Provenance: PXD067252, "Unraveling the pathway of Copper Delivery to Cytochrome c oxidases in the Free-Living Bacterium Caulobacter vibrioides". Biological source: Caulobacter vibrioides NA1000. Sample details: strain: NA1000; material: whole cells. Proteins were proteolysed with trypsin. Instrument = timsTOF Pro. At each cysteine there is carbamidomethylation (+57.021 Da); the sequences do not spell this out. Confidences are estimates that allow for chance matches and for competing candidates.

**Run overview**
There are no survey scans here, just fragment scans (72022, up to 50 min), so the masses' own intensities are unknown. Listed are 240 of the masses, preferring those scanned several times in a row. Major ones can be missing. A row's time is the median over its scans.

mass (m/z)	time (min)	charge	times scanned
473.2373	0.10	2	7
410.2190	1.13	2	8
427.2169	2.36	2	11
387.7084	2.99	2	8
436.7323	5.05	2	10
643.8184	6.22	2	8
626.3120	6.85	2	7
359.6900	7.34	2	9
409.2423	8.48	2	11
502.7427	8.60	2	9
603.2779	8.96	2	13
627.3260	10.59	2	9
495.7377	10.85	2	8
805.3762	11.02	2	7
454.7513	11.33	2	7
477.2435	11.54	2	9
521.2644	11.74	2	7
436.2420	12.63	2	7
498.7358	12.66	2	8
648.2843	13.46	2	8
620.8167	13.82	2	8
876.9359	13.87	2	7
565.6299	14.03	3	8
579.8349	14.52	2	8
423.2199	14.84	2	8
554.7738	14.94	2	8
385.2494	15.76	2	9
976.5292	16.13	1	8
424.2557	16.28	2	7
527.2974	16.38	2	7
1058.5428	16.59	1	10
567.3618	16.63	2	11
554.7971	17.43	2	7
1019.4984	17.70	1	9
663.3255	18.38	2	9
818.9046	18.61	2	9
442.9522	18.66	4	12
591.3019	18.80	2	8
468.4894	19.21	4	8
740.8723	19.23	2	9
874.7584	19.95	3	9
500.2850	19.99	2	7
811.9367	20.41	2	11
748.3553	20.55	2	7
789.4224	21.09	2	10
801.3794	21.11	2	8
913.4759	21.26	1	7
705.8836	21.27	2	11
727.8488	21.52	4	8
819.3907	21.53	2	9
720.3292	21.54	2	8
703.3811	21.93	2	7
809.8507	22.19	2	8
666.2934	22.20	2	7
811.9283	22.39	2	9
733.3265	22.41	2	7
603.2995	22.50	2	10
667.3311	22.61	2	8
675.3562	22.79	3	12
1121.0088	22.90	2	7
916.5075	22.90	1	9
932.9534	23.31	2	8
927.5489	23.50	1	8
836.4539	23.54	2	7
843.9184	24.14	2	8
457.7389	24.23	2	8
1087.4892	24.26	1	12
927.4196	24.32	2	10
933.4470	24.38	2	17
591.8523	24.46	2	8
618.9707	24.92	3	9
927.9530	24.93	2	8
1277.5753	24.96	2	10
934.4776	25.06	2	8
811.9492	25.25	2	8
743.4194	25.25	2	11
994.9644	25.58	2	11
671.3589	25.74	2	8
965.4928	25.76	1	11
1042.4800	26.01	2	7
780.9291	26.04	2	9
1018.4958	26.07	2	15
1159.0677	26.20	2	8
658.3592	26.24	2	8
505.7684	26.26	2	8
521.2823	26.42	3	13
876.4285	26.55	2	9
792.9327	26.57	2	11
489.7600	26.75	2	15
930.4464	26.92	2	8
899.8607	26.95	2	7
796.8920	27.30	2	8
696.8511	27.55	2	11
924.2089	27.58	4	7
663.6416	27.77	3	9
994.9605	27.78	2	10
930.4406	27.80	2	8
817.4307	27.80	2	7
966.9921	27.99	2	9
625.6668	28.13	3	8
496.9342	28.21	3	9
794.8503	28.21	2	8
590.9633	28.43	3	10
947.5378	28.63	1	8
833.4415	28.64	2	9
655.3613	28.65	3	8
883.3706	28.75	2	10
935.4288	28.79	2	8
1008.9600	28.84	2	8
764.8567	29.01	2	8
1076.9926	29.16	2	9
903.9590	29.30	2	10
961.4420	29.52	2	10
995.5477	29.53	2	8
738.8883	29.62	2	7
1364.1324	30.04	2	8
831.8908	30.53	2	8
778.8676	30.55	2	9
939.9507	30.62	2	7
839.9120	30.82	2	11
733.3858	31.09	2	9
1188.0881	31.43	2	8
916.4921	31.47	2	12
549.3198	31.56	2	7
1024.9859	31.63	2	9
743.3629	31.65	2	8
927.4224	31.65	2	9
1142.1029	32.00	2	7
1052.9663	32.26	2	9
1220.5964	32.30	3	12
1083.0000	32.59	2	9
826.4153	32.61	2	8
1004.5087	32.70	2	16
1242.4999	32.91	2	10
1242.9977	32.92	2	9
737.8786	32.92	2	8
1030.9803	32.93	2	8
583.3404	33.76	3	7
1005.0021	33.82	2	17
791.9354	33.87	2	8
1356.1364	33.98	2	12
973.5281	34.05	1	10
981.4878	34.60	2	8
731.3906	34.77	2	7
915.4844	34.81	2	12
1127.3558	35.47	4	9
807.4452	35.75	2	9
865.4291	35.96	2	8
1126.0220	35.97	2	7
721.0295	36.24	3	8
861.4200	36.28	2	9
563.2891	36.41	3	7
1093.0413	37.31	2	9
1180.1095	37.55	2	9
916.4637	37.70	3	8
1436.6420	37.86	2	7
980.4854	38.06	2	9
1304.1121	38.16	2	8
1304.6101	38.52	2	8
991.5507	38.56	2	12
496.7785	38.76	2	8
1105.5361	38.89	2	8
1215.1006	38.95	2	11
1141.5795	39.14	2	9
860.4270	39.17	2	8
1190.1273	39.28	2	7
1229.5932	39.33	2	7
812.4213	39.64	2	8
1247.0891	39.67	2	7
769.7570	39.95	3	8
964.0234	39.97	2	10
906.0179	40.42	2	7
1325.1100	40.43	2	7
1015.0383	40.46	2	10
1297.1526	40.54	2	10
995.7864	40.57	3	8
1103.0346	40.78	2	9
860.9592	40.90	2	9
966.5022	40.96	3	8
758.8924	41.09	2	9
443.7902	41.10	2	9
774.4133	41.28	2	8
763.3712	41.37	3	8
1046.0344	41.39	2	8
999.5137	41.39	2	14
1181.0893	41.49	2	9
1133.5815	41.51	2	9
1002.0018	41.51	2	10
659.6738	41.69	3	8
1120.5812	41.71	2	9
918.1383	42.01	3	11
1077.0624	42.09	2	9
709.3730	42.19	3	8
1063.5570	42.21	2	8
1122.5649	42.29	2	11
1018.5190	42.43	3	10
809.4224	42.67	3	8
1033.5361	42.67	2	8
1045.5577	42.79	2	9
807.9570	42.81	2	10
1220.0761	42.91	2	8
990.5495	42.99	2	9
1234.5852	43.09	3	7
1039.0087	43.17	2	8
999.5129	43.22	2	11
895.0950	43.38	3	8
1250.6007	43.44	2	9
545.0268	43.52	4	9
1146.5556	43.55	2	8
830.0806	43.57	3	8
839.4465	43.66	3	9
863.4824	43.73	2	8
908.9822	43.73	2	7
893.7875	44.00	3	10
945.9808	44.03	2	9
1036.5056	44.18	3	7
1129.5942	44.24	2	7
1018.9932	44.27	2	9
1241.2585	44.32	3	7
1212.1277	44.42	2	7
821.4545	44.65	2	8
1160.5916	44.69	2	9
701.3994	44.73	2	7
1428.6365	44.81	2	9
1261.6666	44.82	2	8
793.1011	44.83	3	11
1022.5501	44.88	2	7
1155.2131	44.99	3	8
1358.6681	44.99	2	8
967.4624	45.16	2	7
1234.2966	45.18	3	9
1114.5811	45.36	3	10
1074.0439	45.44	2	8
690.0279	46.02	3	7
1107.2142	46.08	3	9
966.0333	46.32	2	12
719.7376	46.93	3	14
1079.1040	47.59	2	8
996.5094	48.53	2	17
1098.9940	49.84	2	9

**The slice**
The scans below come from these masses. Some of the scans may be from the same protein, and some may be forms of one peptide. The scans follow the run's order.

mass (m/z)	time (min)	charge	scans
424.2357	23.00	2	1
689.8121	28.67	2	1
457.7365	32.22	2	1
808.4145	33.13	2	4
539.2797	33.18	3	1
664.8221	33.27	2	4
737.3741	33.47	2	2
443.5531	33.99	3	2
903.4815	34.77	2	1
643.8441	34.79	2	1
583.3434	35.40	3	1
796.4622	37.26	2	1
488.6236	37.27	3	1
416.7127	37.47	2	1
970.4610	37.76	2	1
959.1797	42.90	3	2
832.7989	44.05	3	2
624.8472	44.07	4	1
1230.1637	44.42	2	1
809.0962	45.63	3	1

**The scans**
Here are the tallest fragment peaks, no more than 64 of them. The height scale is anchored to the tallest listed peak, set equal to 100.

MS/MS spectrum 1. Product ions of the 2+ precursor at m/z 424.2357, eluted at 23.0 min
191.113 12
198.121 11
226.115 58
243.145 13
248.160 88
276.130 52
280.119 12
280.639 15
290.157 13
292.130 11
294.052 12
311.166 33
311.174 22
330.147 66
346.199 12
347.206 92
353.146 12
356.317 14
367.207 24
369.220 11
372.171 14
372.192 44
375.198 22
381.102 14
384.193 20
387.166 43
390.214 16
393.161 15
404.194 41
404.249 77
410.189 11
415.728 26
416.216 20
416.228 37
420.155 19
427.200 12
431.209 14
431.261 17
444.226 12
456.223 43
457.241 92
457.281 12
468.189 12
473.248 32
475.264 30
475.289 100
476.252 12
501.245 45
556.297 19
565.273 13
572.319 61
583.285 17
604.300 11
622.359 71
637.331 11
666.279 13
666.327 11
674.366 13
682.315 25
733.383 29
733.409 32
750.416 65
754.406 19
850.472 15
Peaks accounted for: 248.160 y2; 404.249 y4; 475.289 y5; 622.359 y6; 750.416 y7; 226.115 b2; 444.226 b4; 501.245 b5; 457.281 y5-H2O; 733.383 y7-NH3; 427.200 b4-NH3; 583.285 b6-NH3; 198.121 a2; 416.228 a4; 473.248 a5; 415.728 parent-NH3^2+; 404.194 internal-QFAG
Potential peptides:
1) PQFAGVTK (secure)
Protein: Aminoacyl peptidase (CCNA_02753, A0A0H3C9W9)

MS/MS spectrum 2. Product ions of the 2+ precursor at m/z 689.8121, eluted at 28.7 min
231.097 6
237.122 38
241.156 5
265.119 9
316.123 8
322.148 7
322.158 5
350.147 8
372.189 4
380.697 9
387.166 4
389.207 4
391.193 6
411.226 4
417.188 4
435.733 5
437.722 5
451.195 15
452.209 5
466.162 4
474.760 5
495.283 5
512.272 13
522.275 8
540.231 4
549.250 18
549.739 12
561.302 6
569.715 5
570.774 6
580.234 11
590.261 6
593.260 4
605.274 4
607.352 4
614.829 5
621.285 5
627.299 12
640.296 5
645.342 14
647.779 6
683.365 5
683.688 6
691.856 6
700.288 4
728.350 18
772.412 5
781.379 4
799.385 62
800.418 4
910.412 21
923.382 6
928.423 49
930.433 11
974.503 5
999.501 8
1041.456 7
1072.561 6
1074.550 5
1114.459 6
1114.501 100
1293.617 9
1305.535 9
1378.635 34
Peaks accounted for: 411.226 y3; 512.272 y4; 627.299 y5; 728.350 y6; 799.385 y7; 928.423 y8; 1114.501 y9; 265.119 b2; 451.195 b3; 580.234 b4; 781.379 y7-H2O; 391.193 y7-H2O^2+; 910.412 y8-H2O; 549.250 y9-NH3^2+; 237.122 a2; 322.158 internal-YW-CO; 350.147 internal-YW; 387.166 internal-WEA
Potential peptides:
1) TYWEATDTYTK (secure)
Protein: Aminoacyl peptidase (CCNA_02753, A0A0H3C9W9)

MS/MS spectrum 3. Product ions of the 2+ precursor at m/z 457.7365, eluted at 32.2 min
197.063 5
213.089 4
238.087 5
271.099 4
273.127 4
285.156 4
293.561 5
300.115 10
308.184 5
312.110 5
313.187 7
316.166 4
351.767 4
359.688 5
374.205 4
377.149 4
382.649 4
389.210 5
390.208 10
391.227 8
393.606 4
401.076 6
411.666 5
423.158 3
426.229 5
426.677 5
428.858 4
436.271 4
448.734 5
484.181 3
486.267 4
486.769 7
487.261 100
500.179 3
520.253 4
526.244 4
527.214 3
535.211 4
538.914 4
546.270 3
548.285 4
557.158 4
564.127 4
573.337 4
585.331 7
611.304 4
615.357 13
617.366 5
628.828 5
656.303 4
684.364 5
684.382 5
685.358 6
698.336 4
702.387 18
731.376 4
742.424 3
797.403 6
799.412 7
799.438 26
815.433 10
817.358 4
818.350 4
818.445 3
Peaks accounted for: 390.208 y4; 487.261 y5; 615.357 y6; 308.184 y6^2+; 702.387 y7; 799.438 y8; 213.089 b2; 300.115 b3; 316.166 y3-NH3; 684.382 y7-H2O; 685.358 y7-NH3; 448.734 parent-H2O^2+; 313.187 internal-PSK
Potential peptides:
1) DPSKPGTGR (secure)
Protein: Aminoacyl peptidase (CCNA_02753, A0A0H3C9W9)

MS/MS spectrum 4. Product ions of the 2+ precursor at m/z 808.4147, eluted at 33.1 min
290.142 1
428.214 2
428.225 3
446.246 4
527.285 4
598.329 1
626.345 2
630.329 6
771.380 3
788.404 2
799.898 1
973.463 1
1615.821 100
Peaks accounted for: 290.142 y2; 446.246 y3; 788.404 y7; 630.329 y12^2+; 428.214 b5; 527.285 b6; 626.345 b7; 771.380 y7-NH3; 973.463 y9-NH3; 799.898 parent-NH3^2+; 1615.821 parent
Potential peptides:
1) AAVDAVVAMGVADRDR (probable)
Protein: Aminoacyl peptidase (CCNA_02753, A0A0H3C9W9)

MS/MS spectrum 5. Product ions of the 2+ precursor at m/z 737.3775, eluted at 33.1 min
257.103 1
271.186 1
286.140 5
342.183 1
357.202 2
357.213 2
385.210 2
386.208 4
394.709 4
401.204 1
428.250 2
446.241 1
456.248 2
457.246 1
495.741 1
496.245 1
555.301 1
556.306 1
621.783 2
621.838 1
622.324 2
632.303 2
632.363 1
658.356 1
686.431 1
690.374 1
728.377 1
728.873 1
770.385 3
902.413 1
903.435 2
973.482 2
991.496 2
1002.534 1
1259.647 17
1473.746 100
Relative to scan 4, the neutral mass is about 142.07 Da lighter. The peaks in common include that scan's y3. Moved by the same mass: scan 4's b5 to 286.140 (b3 here), b6 to 385.210 (b4 here).
Peaks accounted for: 446.241 y3; 632.303 y5; 394.709 y7^2+; 495.741 y9^2+; 1259.647 y12; 286.140 b3; 385.210 b4; 770.385 y7-H2O; 902.413 y8-NH3; 357.213 a4; 728.377 parent-H2O^2+; 728.873 parent-NH3^2+; 1473.746 parent; 496.245 y9^2+ iso1
Potential peptides:
1) VDAVVAMGVADRDR (secure)
Protein: Aminoacyl peptidase (CCNA_02753, A0A0H3C9W9)

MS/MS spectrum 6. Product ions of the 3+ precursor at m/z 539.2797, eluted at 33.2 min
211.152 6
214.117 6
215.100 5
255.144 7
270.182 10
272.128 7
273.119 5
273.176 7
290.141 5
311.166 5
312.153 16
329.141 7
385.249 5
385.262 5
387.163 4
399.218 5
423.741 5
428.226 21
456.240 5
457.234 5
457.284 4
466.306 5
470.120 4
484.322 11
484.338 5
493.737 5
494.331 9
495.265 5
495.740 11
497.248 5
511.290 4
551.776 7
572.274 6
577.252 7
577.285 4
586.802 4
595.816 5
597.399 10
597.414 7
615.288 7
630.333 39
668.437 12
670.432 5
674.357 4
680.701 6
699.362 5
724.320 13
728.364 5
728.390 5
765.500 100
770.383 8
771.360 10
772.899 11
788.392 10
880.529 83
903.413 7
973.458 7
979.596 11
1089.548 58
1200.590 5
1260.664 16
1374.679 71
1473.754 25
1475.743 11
The same neutral mass as scan 4, in a different charge state and at about the same time. Recurring here: that scan's y2, y7 and y12^2+.
Peaks accounted for: 290.141 y2; 788.392 y7; 495.740 y9^2+; 1089.548 y10; 630.333 y12^2+; 1374.679 y13; 1473.754 y14; 772.899 y15^2+; 273.119 y2-NH3; 615.288 y5-NH3; 770.383 y7-H2O; 771.360 y7-NH3; 973.458 y9-NH3; 728.364 y14-H2O^2+; 270.182 internal-AVV; 387.163 internal-DRD
Potential peptides:
1) AAVDAVVAMGVADRDR (secure)
Protein: Aminoacyl peptidase (CCNA_02753, A0A0H3C9W9)

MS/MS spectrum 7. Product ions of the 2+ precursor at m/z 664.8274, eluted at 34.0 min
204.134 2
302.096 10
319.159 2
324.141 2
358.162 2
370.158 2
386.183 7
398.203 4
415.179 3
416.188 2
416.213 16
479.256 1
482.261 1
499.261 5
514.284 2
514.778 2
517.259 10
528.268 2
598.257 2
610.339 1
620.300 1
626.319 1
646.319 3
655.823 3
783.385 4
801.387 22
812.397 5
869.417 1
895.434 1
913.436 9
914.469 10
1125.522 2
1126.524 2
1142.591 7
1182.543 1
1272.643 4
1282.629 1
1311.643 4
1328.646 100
Peaks accounted for: 204.134 y2; 319.159 y3; 416.213 y4; 517.259 y5; 801.387 y7; 914.469 y8; 514.284 y9^2+; 1142.591 y10; 302.096 b3; 415.179 b4; 528.268 b5; 812.397 b7; 913.436 b8; 1125.522 b10; 1182.543 b11; 398.203 y4-H2O; 499.261 y5-H2O; 646.319 y6-H2O; 783.385 y7-H2O; 895.434 b8-H2O; 655.823 parent-H2O^2+; 1328.646 parent; 358.162 internal-EDL; 386.183 internal-HFT; 479.256 internal-DLLH; 1126.524 b10 iso1
Potential peptides:
1) GEDLLHFTPDGK (secure)
Protein: Aminoacyl peptidase (CCNA_02753, A0A0H3C9W9)

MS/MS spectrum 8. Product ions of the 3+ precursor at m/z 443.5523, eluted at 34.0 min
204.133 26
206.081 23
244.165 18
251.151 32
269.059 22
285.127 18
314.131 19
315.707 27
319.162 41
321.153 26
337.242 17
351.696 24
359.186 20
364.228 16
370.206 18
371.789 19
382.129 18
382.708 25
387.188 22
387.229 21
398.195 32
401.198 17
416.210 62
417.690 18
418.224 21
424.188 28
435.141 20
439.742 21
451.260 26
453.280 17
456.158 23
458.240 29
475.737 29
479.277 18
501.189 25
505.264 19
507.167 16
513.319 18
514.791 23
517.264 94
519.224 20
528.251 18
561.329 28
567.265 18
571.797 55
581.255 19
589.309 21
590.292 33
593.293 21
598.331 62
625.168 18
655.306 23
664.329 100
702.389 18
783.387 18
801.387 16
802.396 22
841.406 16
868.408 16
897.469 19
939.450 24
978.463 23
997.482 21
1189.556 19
Same neutral mass as scan 7, at another charge and at about the same time. Shared peaks include that scan's y2, y3, y4, y5 and y7.
Peaks accounted for: 204.133 y2; 319.162 y3; 416.210 y4; 517.264 y5; 664.329 y6; 801.387 y7; 401.198 y7^2+; 571.797 y10^2+; 783.387 y7-H2O
Potential peptides:
1) GEDLLHFTPDGK (secure)
Protein: Aminoacyl peptidase (CCNA_02753, A0A0H3C9W9)

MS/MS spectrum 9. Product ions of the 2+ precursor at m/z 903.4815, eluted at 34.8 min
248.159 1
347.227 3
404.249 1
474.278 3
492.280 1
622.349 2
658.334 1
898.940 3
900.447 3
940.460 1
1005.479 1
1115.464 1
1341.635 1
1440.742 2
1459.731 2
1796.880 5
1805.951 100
Against scan 1, this peptide measures about 958.49 Da heavier. Recurring here: scan 1's y2, y4 and y6. Moved by the same mass: that scan's b5 to 1459.731 (b14 here).
Peaks accounted for: 248.159 y2; 347.227 y3; 404.249 y4; 622.349 y6; 1459.731 b14; 1805.951 parent
Potential peptides:
1) ALTSFPDRAPQFAGVTK (probable)
Protein: Aminoacyl peptidase (CCNA_02753, A0A0H3C9W9)

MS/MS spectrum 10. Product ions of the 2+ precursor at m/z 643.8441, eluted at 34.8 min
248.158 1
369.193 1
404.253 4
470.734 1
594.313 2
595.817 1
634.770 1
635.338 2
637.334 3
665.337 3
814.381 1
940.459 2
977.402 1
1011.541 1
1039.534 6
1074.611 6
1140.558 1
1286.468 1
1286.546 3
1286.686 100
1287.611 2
Against scan 1, this peptide measures about 439.22 Da heavier. The peaks in common include scan 1's y2 and y4. Moved by the same mass: scan 1's b2 to 665.337 (b6 here), b5 to 940.459 (b9 here).
Peaks accounted for: 248.158 y2; 404.253 y4; 1074.611 y10; 369.193 b3; 665.337 b6; 940.459 b9; 470.734 b9^2+; 1039.534 b10; 1140.558 b11; 1011.541 a10; 635.338 parent-NH3^2+; 1286.686 parent
Potential peptides:
1) PDRAPQFAGVTK (secure)
Protein: Aminoacyl peptidase (CCNA_02753, A0A0H3C9W9)

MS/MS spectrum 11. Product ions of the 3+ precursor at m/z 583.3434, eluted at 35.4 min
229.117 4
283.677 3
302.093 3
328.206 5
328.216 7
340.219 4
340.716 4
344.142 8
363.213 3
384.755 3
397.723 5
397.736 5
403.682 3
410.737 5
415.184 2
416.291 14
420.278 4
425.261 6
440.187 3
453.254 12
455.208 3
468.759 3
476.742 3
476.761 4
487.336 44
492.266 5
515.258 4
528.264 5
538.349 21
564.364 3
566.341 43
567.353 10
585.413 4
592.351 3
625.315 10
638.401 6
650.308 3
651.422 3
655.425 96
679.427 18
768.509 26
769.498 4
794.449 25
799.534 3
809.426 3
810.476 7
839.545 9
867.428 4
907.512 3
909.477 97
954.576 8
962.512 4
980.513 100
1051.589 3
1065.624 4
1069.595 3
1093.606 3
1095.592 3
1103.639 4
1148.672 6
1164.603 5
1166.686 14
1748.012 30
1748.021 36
Peaks accounted for: 416.291 y3; 487.336 y4; 655.425 y6; 328.216 y6^2+; 768.509 y7; 384.755 y7^2+; 839.545 y8; 420.278 y8^2+; 954.576 y9; 1069.595 y10; 810.476 y15^2+; 453.254 b5; 566.341 b6; 283.677 b6^2+; 679.427 b7; 340.219 b7^2+; 794.449 b8; 397.736 b8^2+; 909.477 b9; 980.513 b10; 1093.606 b11; 567.353 y5-NH3; 638.401 y6-NH3; 1051.589 y10-H2O; 962.512 b10-H2O; 425.261 a5; 538.349 a6; 1748.021 parent; 229.117 internal-LD; 344.142 internal-LDD; 415.184 internal-LDDA; 625.315 internal-PALLDD
Potential peptides:
1) AGRPALLDDAIAPALKR (secure)
Protein: NrtR DNA-binding winged helix domain-containing protein (CCNA_01517, A0A0H3C851)

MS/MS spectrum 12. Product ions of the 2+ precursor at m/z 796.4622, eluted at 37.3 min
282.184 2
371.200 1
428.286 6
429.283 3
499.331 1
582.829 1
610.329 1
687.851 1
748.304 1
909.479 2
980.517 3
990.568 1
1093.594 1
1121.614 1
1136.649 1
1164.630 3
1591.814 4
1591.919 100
Against scan 11, this peptide measures about 156.10 Da lighter. Recurring here: scan 11's b9, b10 and b11. Shifted by that mass: that scan's y6 to 499.331 (y5 here).
Peaks accounted for: 428.286 y4; 499.331 y5; 909.479 b9; 980.517 b10; 1093.594 b11; 1164.630 b12; 582.829 b12^2+; 1136.649 a12; 1591.919 parent
Potential peptides:
1) AGRPALLDDAIAPALK (probable)
Protein: NrtR DNA-binding winged helix domain-containing protein (CCNA_01517, A0A0H3C851)

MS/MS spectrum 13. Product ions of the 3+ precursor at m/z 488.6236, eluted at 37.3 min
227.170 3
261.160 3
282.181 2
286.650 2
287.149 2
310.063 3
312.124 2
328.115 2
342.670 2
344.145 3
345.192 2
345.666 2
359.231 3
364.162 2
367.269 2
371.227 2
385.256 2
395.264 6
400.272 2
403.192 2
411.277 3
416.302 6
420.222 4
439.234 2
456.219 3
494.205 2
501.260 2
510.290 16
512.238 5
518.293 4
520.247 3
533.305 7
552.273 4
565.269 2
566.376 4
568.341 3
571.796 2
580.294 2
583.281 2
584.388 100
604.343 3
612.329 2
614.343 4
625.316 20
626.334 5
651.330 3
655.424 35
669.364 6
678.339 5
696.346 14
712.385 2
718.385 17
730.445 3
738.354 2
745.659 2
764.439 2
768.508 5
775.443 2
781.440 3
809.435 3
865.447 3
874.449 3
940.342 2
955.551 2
Compared with scan 11, the neutral mass is about 284.16 Da lighter. Shared peaks include scan 11's y3, y6 and y7. Moved by the same mass: that scan's b6 to 282.181 (b3 here), b7 to 395.264 (b4 here), b8 to 510.290 (b5 here), b9 to 625.316 (b6 here), b10 to 696.346 (b7 here).
Peaks accounted for: 416.302 y3; 584.388 y5; 655.424 y6; 768.508 y7; 282.181 b3; 395.264 b4; 510.290 b5; 625.316 b6; 696.346 b7; 809.435 b8; 678.339 b7-H2O; 367.269 a4; 781.440 a8; 344.145 internal-LDD
Potential peptides:
1) PALLDDAIAPALKR (secure)
Protein: NrtR DNA-binding winged helix domain-containing protein (CCNA_01517, A0A0H3C851)

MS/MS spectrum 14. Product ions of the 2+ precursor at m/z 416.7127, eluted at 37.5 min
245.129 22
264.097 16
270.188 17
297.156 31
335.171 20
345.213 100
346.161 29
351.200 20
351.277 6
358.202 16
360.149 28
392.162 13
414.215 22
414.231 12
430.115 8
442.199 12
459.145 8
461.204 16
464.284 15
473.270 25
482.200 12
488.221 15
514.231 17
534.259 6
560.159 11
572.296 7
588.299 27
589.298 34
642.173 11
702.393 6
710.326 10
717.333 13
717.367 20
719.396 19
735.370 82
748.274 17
Peaks accounted for: 345.213 y3; 473.270 y5; 588.299 y6; 735.370 y7; 245.129 b2; 360.149 b3; 488.221 b5; 717.367 y7-H2O
Potential peptides:
1) PFDGAPTK (probable)
Protein: Aminoacyl peptidase (CCNA_02753, A0A0H3C9W9)

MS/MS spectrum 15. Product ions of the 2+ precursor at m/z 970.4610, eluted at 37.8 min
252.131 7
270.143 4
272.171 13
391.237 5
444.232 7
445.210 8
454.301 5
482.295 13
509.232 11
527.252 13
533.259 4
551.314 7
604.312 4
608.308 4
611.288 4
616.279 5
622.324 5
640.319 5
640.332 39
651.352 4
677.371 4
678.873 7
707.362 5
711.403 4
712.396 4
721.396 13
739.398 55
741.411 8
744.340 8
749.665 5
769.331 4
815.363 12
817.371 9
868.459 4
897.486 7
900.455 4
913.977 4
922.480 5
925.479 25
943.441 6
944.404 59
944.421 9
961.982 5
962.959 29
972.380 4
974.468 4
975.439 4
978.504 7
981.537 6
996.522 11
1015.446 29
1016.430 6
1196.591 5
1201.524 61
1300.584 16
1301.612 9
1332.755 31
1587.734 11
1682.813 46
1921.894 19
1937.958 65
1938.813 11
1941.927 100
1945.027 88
Peaks accounted for: 272.171 y2; 616.279 y6; 744.340 y7; 815.363 y8; 944.404 y9; 1015.446 y10; 1201.524 y11; 1300.584 y12; 1682.813 y16; 527.252 b6; 640.332 b7; 739.398 b8; 925.479 b9; 996.522 b10; 1196.591 b12; 509.232 b6-H2O; 622.324 b7-H2O; 721.396 b8-H2O; 978.504 b10-H2O; 711.403 a8; 897.486 a9; 270.143 internal-PAT; 482.295 internal-PATLV
Potential peptides:
1) ADAPATLVWAEAQDGGDPR (secure)
Protein: Aminoacyl peptidase (CCNA_02753, A0A0H3C9W9)

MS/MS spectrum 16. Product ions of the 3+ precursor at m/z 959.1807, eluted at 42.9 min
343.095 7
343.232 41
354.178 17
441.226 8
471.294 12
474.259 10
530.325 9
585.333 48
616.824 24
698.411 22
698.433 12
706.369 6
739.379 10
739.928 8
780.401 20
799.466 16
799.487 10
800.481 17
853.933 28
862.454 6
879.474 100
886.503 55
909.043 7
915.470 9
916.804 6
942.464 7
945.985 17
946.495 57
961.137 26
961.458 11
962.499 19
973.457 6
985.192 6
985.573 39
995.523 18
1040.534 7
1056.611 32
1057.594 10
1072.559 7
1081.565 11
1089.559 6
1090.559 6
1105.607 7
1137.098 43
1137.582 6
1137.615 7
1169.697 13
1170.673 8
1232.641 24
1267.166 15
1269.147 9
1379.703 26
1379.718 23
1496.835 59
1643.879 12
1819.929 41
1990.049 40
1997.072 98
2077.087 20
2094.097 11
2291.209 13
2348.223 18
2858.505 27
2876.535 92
Peaks accounted for: 343.232 y3; 471.294 y4; 585.333 y6; 698.411 y7; 799.466 y8; 886.503 y9; 985.573 y10; 1056.611 y11; 1169.697 y12; 1496.835 y15; 1643.879 y16; 1997.072 y20; 780.401 b6; 879.474 b7; 1232.641 b11; 616.824 b11^2+; 1379.718 b12; 853.933 b15^2+; 1819.929 b16; 945.985 b17^2+; 1990.049 b18; 995.523 b18^2+; 2077.087 b19; 1089.559 b20^2+; 2291.209 b21; 2348.223 b22; 1267.166 b24^2+; 739.928 y15-H2O^2+; 862.454 b7-NH3; 1137.098 b21-H2O^2+; 1137.582 b21-NH3^2+; 354.178 internal-PAGQ
Potential peptides:
1) RPYSYLVPAGQFPTEIAVSTIGGQPVK (secure)
Protein: Aminoacyl peptidase (CCNA_02753, A0A0H3C9W9)

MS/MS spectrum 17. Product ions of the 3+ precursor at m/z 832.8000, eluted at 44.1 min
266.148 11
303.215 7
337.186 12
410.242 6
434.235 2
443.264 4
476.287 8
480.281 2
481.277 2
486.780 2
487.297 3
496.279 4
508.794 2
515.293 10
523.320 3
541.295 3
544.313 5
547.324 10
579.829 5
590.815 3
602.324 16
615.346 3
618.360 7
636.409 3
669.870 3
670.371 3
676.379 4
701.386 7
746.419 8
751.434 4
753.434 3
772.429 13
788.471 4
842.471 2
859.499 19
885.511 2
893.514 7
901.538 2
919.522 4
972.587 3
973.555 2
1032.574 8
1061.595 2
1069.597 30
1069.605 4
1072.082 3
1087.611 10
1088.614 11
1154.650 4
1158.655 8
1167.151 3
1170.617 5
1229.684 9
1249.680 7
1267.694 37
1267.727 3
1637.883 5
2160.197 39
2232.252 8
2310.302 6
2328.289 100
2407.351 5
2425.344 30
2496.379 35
Peaks accounted for: 303.215 y2; 515.293 y4; 602.324 y5; 701.386 y6; 772.429 y7; 885.511 y8; 443.264 y8^2+; 486.780 y9^2+; 1069.597 y10; 1267.694 y12; 669.870 y13^2+; 1637.883 y16; 2160.197 y21; 2328.289 y23; 2425.344 y24; 266.148 b3; 337.186 b4; 434.235 b5; 547.324 b6; 618.360 b7; 746.419 b8; 859.499 b9; 972.587 b10; 1087.611 b11; 1158.655 b12; 1229.684 b13; 1249.680 y12-H2O; 1072.082 y21-NH3^2+; 2407.351 y24-H2O; 842.471 b9-NH3; 1069.605 b11-H2O; 2496.379 parent; 410.242 internal-PIAQ; 476.287 internal-PPAPI; 496.279 internal-PTPSI; 523.320 internal-PIAQI; 636.409 internal-PIAQIL; 670.371 y13^2+ iso1; 1088.614 b11 iso1
Potential peptides:
1) APPAPIAQILDAAPTPSIAVSPDRK (secure)
Protein: Aminoacyl peptidase (CCNA_02753, A0A0H3C9W9)

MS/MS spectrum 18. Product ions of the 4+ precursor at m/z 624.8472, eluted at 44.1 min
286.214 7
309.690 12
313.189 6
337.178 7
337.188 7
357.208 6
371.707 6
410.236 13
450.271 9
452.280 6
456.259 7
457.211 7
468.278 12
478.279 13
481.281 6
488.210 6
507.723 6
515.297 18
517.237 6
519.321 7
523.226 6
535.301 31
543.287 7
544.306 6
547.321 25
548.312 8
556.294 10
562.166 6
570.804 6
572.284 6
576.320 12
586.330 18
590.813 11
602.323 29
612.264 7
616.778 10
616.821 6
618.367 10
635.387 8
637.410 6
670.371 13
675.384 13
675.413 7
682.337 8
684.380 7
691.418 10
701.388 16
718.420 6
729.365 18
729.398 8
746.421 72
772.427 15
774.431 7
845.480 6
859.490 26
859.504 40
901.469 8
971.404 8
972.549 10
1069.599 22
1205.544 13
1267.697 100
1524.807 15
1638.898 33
Same neutral mass as scan 17, in a different charge state and at about the same time. Shared peaks include scan 17's b8, b9, y4, y5, y6, y7, y10 and y12.
Peaks accounted for: 515.297 y4; 602.323 y5; 701.388 y6; 772.427 y7; 972.549 y9; 1069.599 y10; 535.301 y10^2+; 357.208 y10^3+; 1267.697 y12; 1524.807 y15; 337.188 b4; 547.321 b6; 618.367 b7; 746.421 b8; 859.504 b9; 684.380 y6-NH3; 729.398 b8-NH3; 718.420 a8; 313.189 internal-IAQ; 450.271 internal-PAPIA; 468.278 internal-PSIAV
Potential peptides:
1) APPAPIAQILDAAPTPSIAVSPDRK (secure)
Protein: Aminoacyl peptidase (CCNA_02753, A0A0H3C9W9)

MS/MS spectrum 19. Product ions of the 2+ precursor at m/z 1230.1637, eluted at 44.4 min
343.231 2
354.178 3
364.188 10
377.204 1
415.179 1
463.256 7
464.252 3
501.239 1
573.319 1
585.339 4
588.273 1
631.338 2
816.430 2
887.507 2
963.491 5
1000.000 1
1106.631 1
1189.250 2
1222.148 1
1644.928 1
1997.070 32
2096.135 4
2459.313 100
Relative to scan 16, the neutral mass is about 416.21 Da lighter. Shared peaks include scan 16's y3, y6 and y20. Shifted by that mass: that scan's b6 to 364.188 (b3 here), b7 to 463.256 (b4 here), b11 to 816.430 (b8 here), b12 to 963.491 (b9 here).
Peaks accounted for: 343.231 y3; 585.339 y6; 1997.070 y20; 2096.135 y21; 364.188 b3; 463.256 b4; 631.338 b6; 816.430 b8; 963.491 b9; 2459.313 parent; 354.178 internal-PAGQ
Potential peptides:
1) SYLVPAGQFPTEIAVSTIGGQPVK (probable)
Protein: Aminoacyl peptidase (CCNA_02753, A0A0H3C9W9)

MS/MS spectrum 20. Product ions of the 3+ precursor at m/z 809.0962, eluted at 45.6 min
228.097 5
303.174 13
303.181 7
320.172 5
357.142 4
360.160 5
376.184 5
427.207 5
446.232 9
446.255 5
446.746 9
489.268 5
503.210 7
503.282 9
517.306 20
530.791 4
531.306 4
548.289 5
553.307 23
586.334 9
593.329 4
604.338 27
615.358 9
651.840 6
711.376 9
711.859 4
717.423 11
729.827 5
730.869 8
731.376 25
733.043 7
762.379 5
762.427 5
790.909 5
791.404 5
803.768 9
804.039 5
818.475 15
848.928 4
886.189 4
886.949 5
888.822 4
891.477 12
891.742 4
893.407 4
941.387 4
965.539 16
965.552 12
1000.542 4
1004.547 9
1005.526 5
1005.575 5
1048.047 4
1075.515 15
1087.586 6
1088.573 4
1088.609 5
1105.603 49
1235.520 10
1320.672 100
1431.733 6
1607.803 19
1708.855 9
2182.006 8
Peaks accounted for: 303.181 y2; 517.306 y4; 604.338 y5; 717.423 y6; 818.475 y7; 965.539 y8; 1320.672 y11; 711.376 y12^2+; 320.172 b2; 615.358 b5; 762.427 b6; 891.477 b7; 446.232 b7^2+; 1004.547 b8; 1105.603 b9; 553.307 b9^2+; 730.869 b12^2+; 1607.803 b13; 1708.855 b14; 1005.526 b17^2+; 586.334 y5-H2O; 651.840 y11-H2O^2+; 1087.586 b9-H2O; 1088.573 b9-NH3; 376.184 internal-VFE; 489.268 internal-VFEL; 503.210 internal-PEEF
Potential peptides:
1) YRPVVFELTPEEFTLSTLQR (secure)
Protein: NrtR DNA-binding winged helix domain-containing protein (CCNA_01517, A0A0H3C851)

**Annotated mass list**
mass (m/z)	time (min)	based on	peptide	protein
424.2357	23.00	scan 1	PQFAGVTK	Aminoacyl peptidase (A0A0H3C9W9)
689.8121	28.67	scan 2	TYWEATDTYTK	Aminoacyl peptidase (A0A0H3C9W9)
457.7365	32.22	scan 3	DPSKPGTGR	Aminoacyl peptidase (A0A0H3C9W9)
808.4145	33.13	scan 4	AAVDAVVAMGVADRDR	Aminoacyl peptidase (A0A0H3C9W9)
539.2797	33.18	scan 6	AAVDAVVAMGVADRDR	Aminoacyl peptidase (A0A0H3C9W9)
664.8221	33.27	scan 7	GEDLLHFTPDGK	Aminoacyl peptidase (A0A0H3C9W9)
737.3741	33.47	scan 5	VDAVVAMGVADRDR	Aminoacyl peptidase (A0A0H3C9W9)
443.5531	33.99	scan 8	GEDLLHFTPDGK	Aminoacyl peptidase (A0A0H3C9W9)
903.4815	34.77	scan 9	ALTSFPDRAPQFAGVTK	Aminoacyl peptidase (A0A0H3C9W9)
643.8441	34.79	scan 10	PDRAPQFAGVTK	Aminoacyl peptidase (A0A0H3C9W9)
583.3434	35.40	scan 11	AGRPALLDDAIAPALKR	NrtR DNA-binding winged helix domain-containing protein (A0A0H3C851)
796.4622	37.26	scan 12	AGRPALLDDAIAPALK	NrtR DNA-binding winged helix domain-containing protein (A0A0H3C851)
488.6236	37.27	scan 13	PALLDDAIAPALKR	NrtR DNA-binding winged helix domain-containing protein (A0A0H3C851)
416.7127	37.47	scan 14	PFDGAPTK	Aminoacyl peptidase (A0A0H3C9W9)
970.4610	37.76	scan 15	ADAPATLVWAEAQDGGDPR	Aminoacyl peptidase (A0A0H3C9W9)
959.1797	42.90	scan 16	RPYSYLVPAGQFPTEIAVSTIGGQPVK	Aminoacyl peptidase (A0A0H3C9W9)
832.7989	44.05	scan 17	APPAPIAQILDAAPTPSIAVSPDRK	Aminoacyl peptidase (A0A0H3C9W9)
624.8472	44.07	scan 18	APPAPIAQILDAAPTPSIAVSPDRK	Aminoacyl peptidase (A0A0H3C9W9)
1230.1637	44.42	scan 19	SYLVPAGQFPTEIAVSTIGGQPVK	Aminoacyl peptidase (A0A0H3C9W9)
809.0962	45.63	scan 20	YRPVVFELTPEEFTLSTLQR	NrtR DNA-binding winged helix domain-containing protein (A0A0H3C851)

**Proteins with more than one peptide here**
- Scans 1, 2, 3, 4, 5, 6, 7, 8, 9, 10, 14, 15, 16, 17, 18 and 19: 13 peptides of Aminoacyl peptidase (CCNA_02753, A0A0H3C9W9). These scans cover residues 35-59, 281-307, 336-354, 369-376, 413-421, 446-457, 536-552, 658-673 and 721-731 of its 819 residues.
- Scans 11, 12, 13 and 20: 4 peptides of NrtR DNA-binding winged helix domain-containing protein (CCNA_01517, A0A0H3C851). These scans cover residues 151-167 and 258-277 of its 342 residues.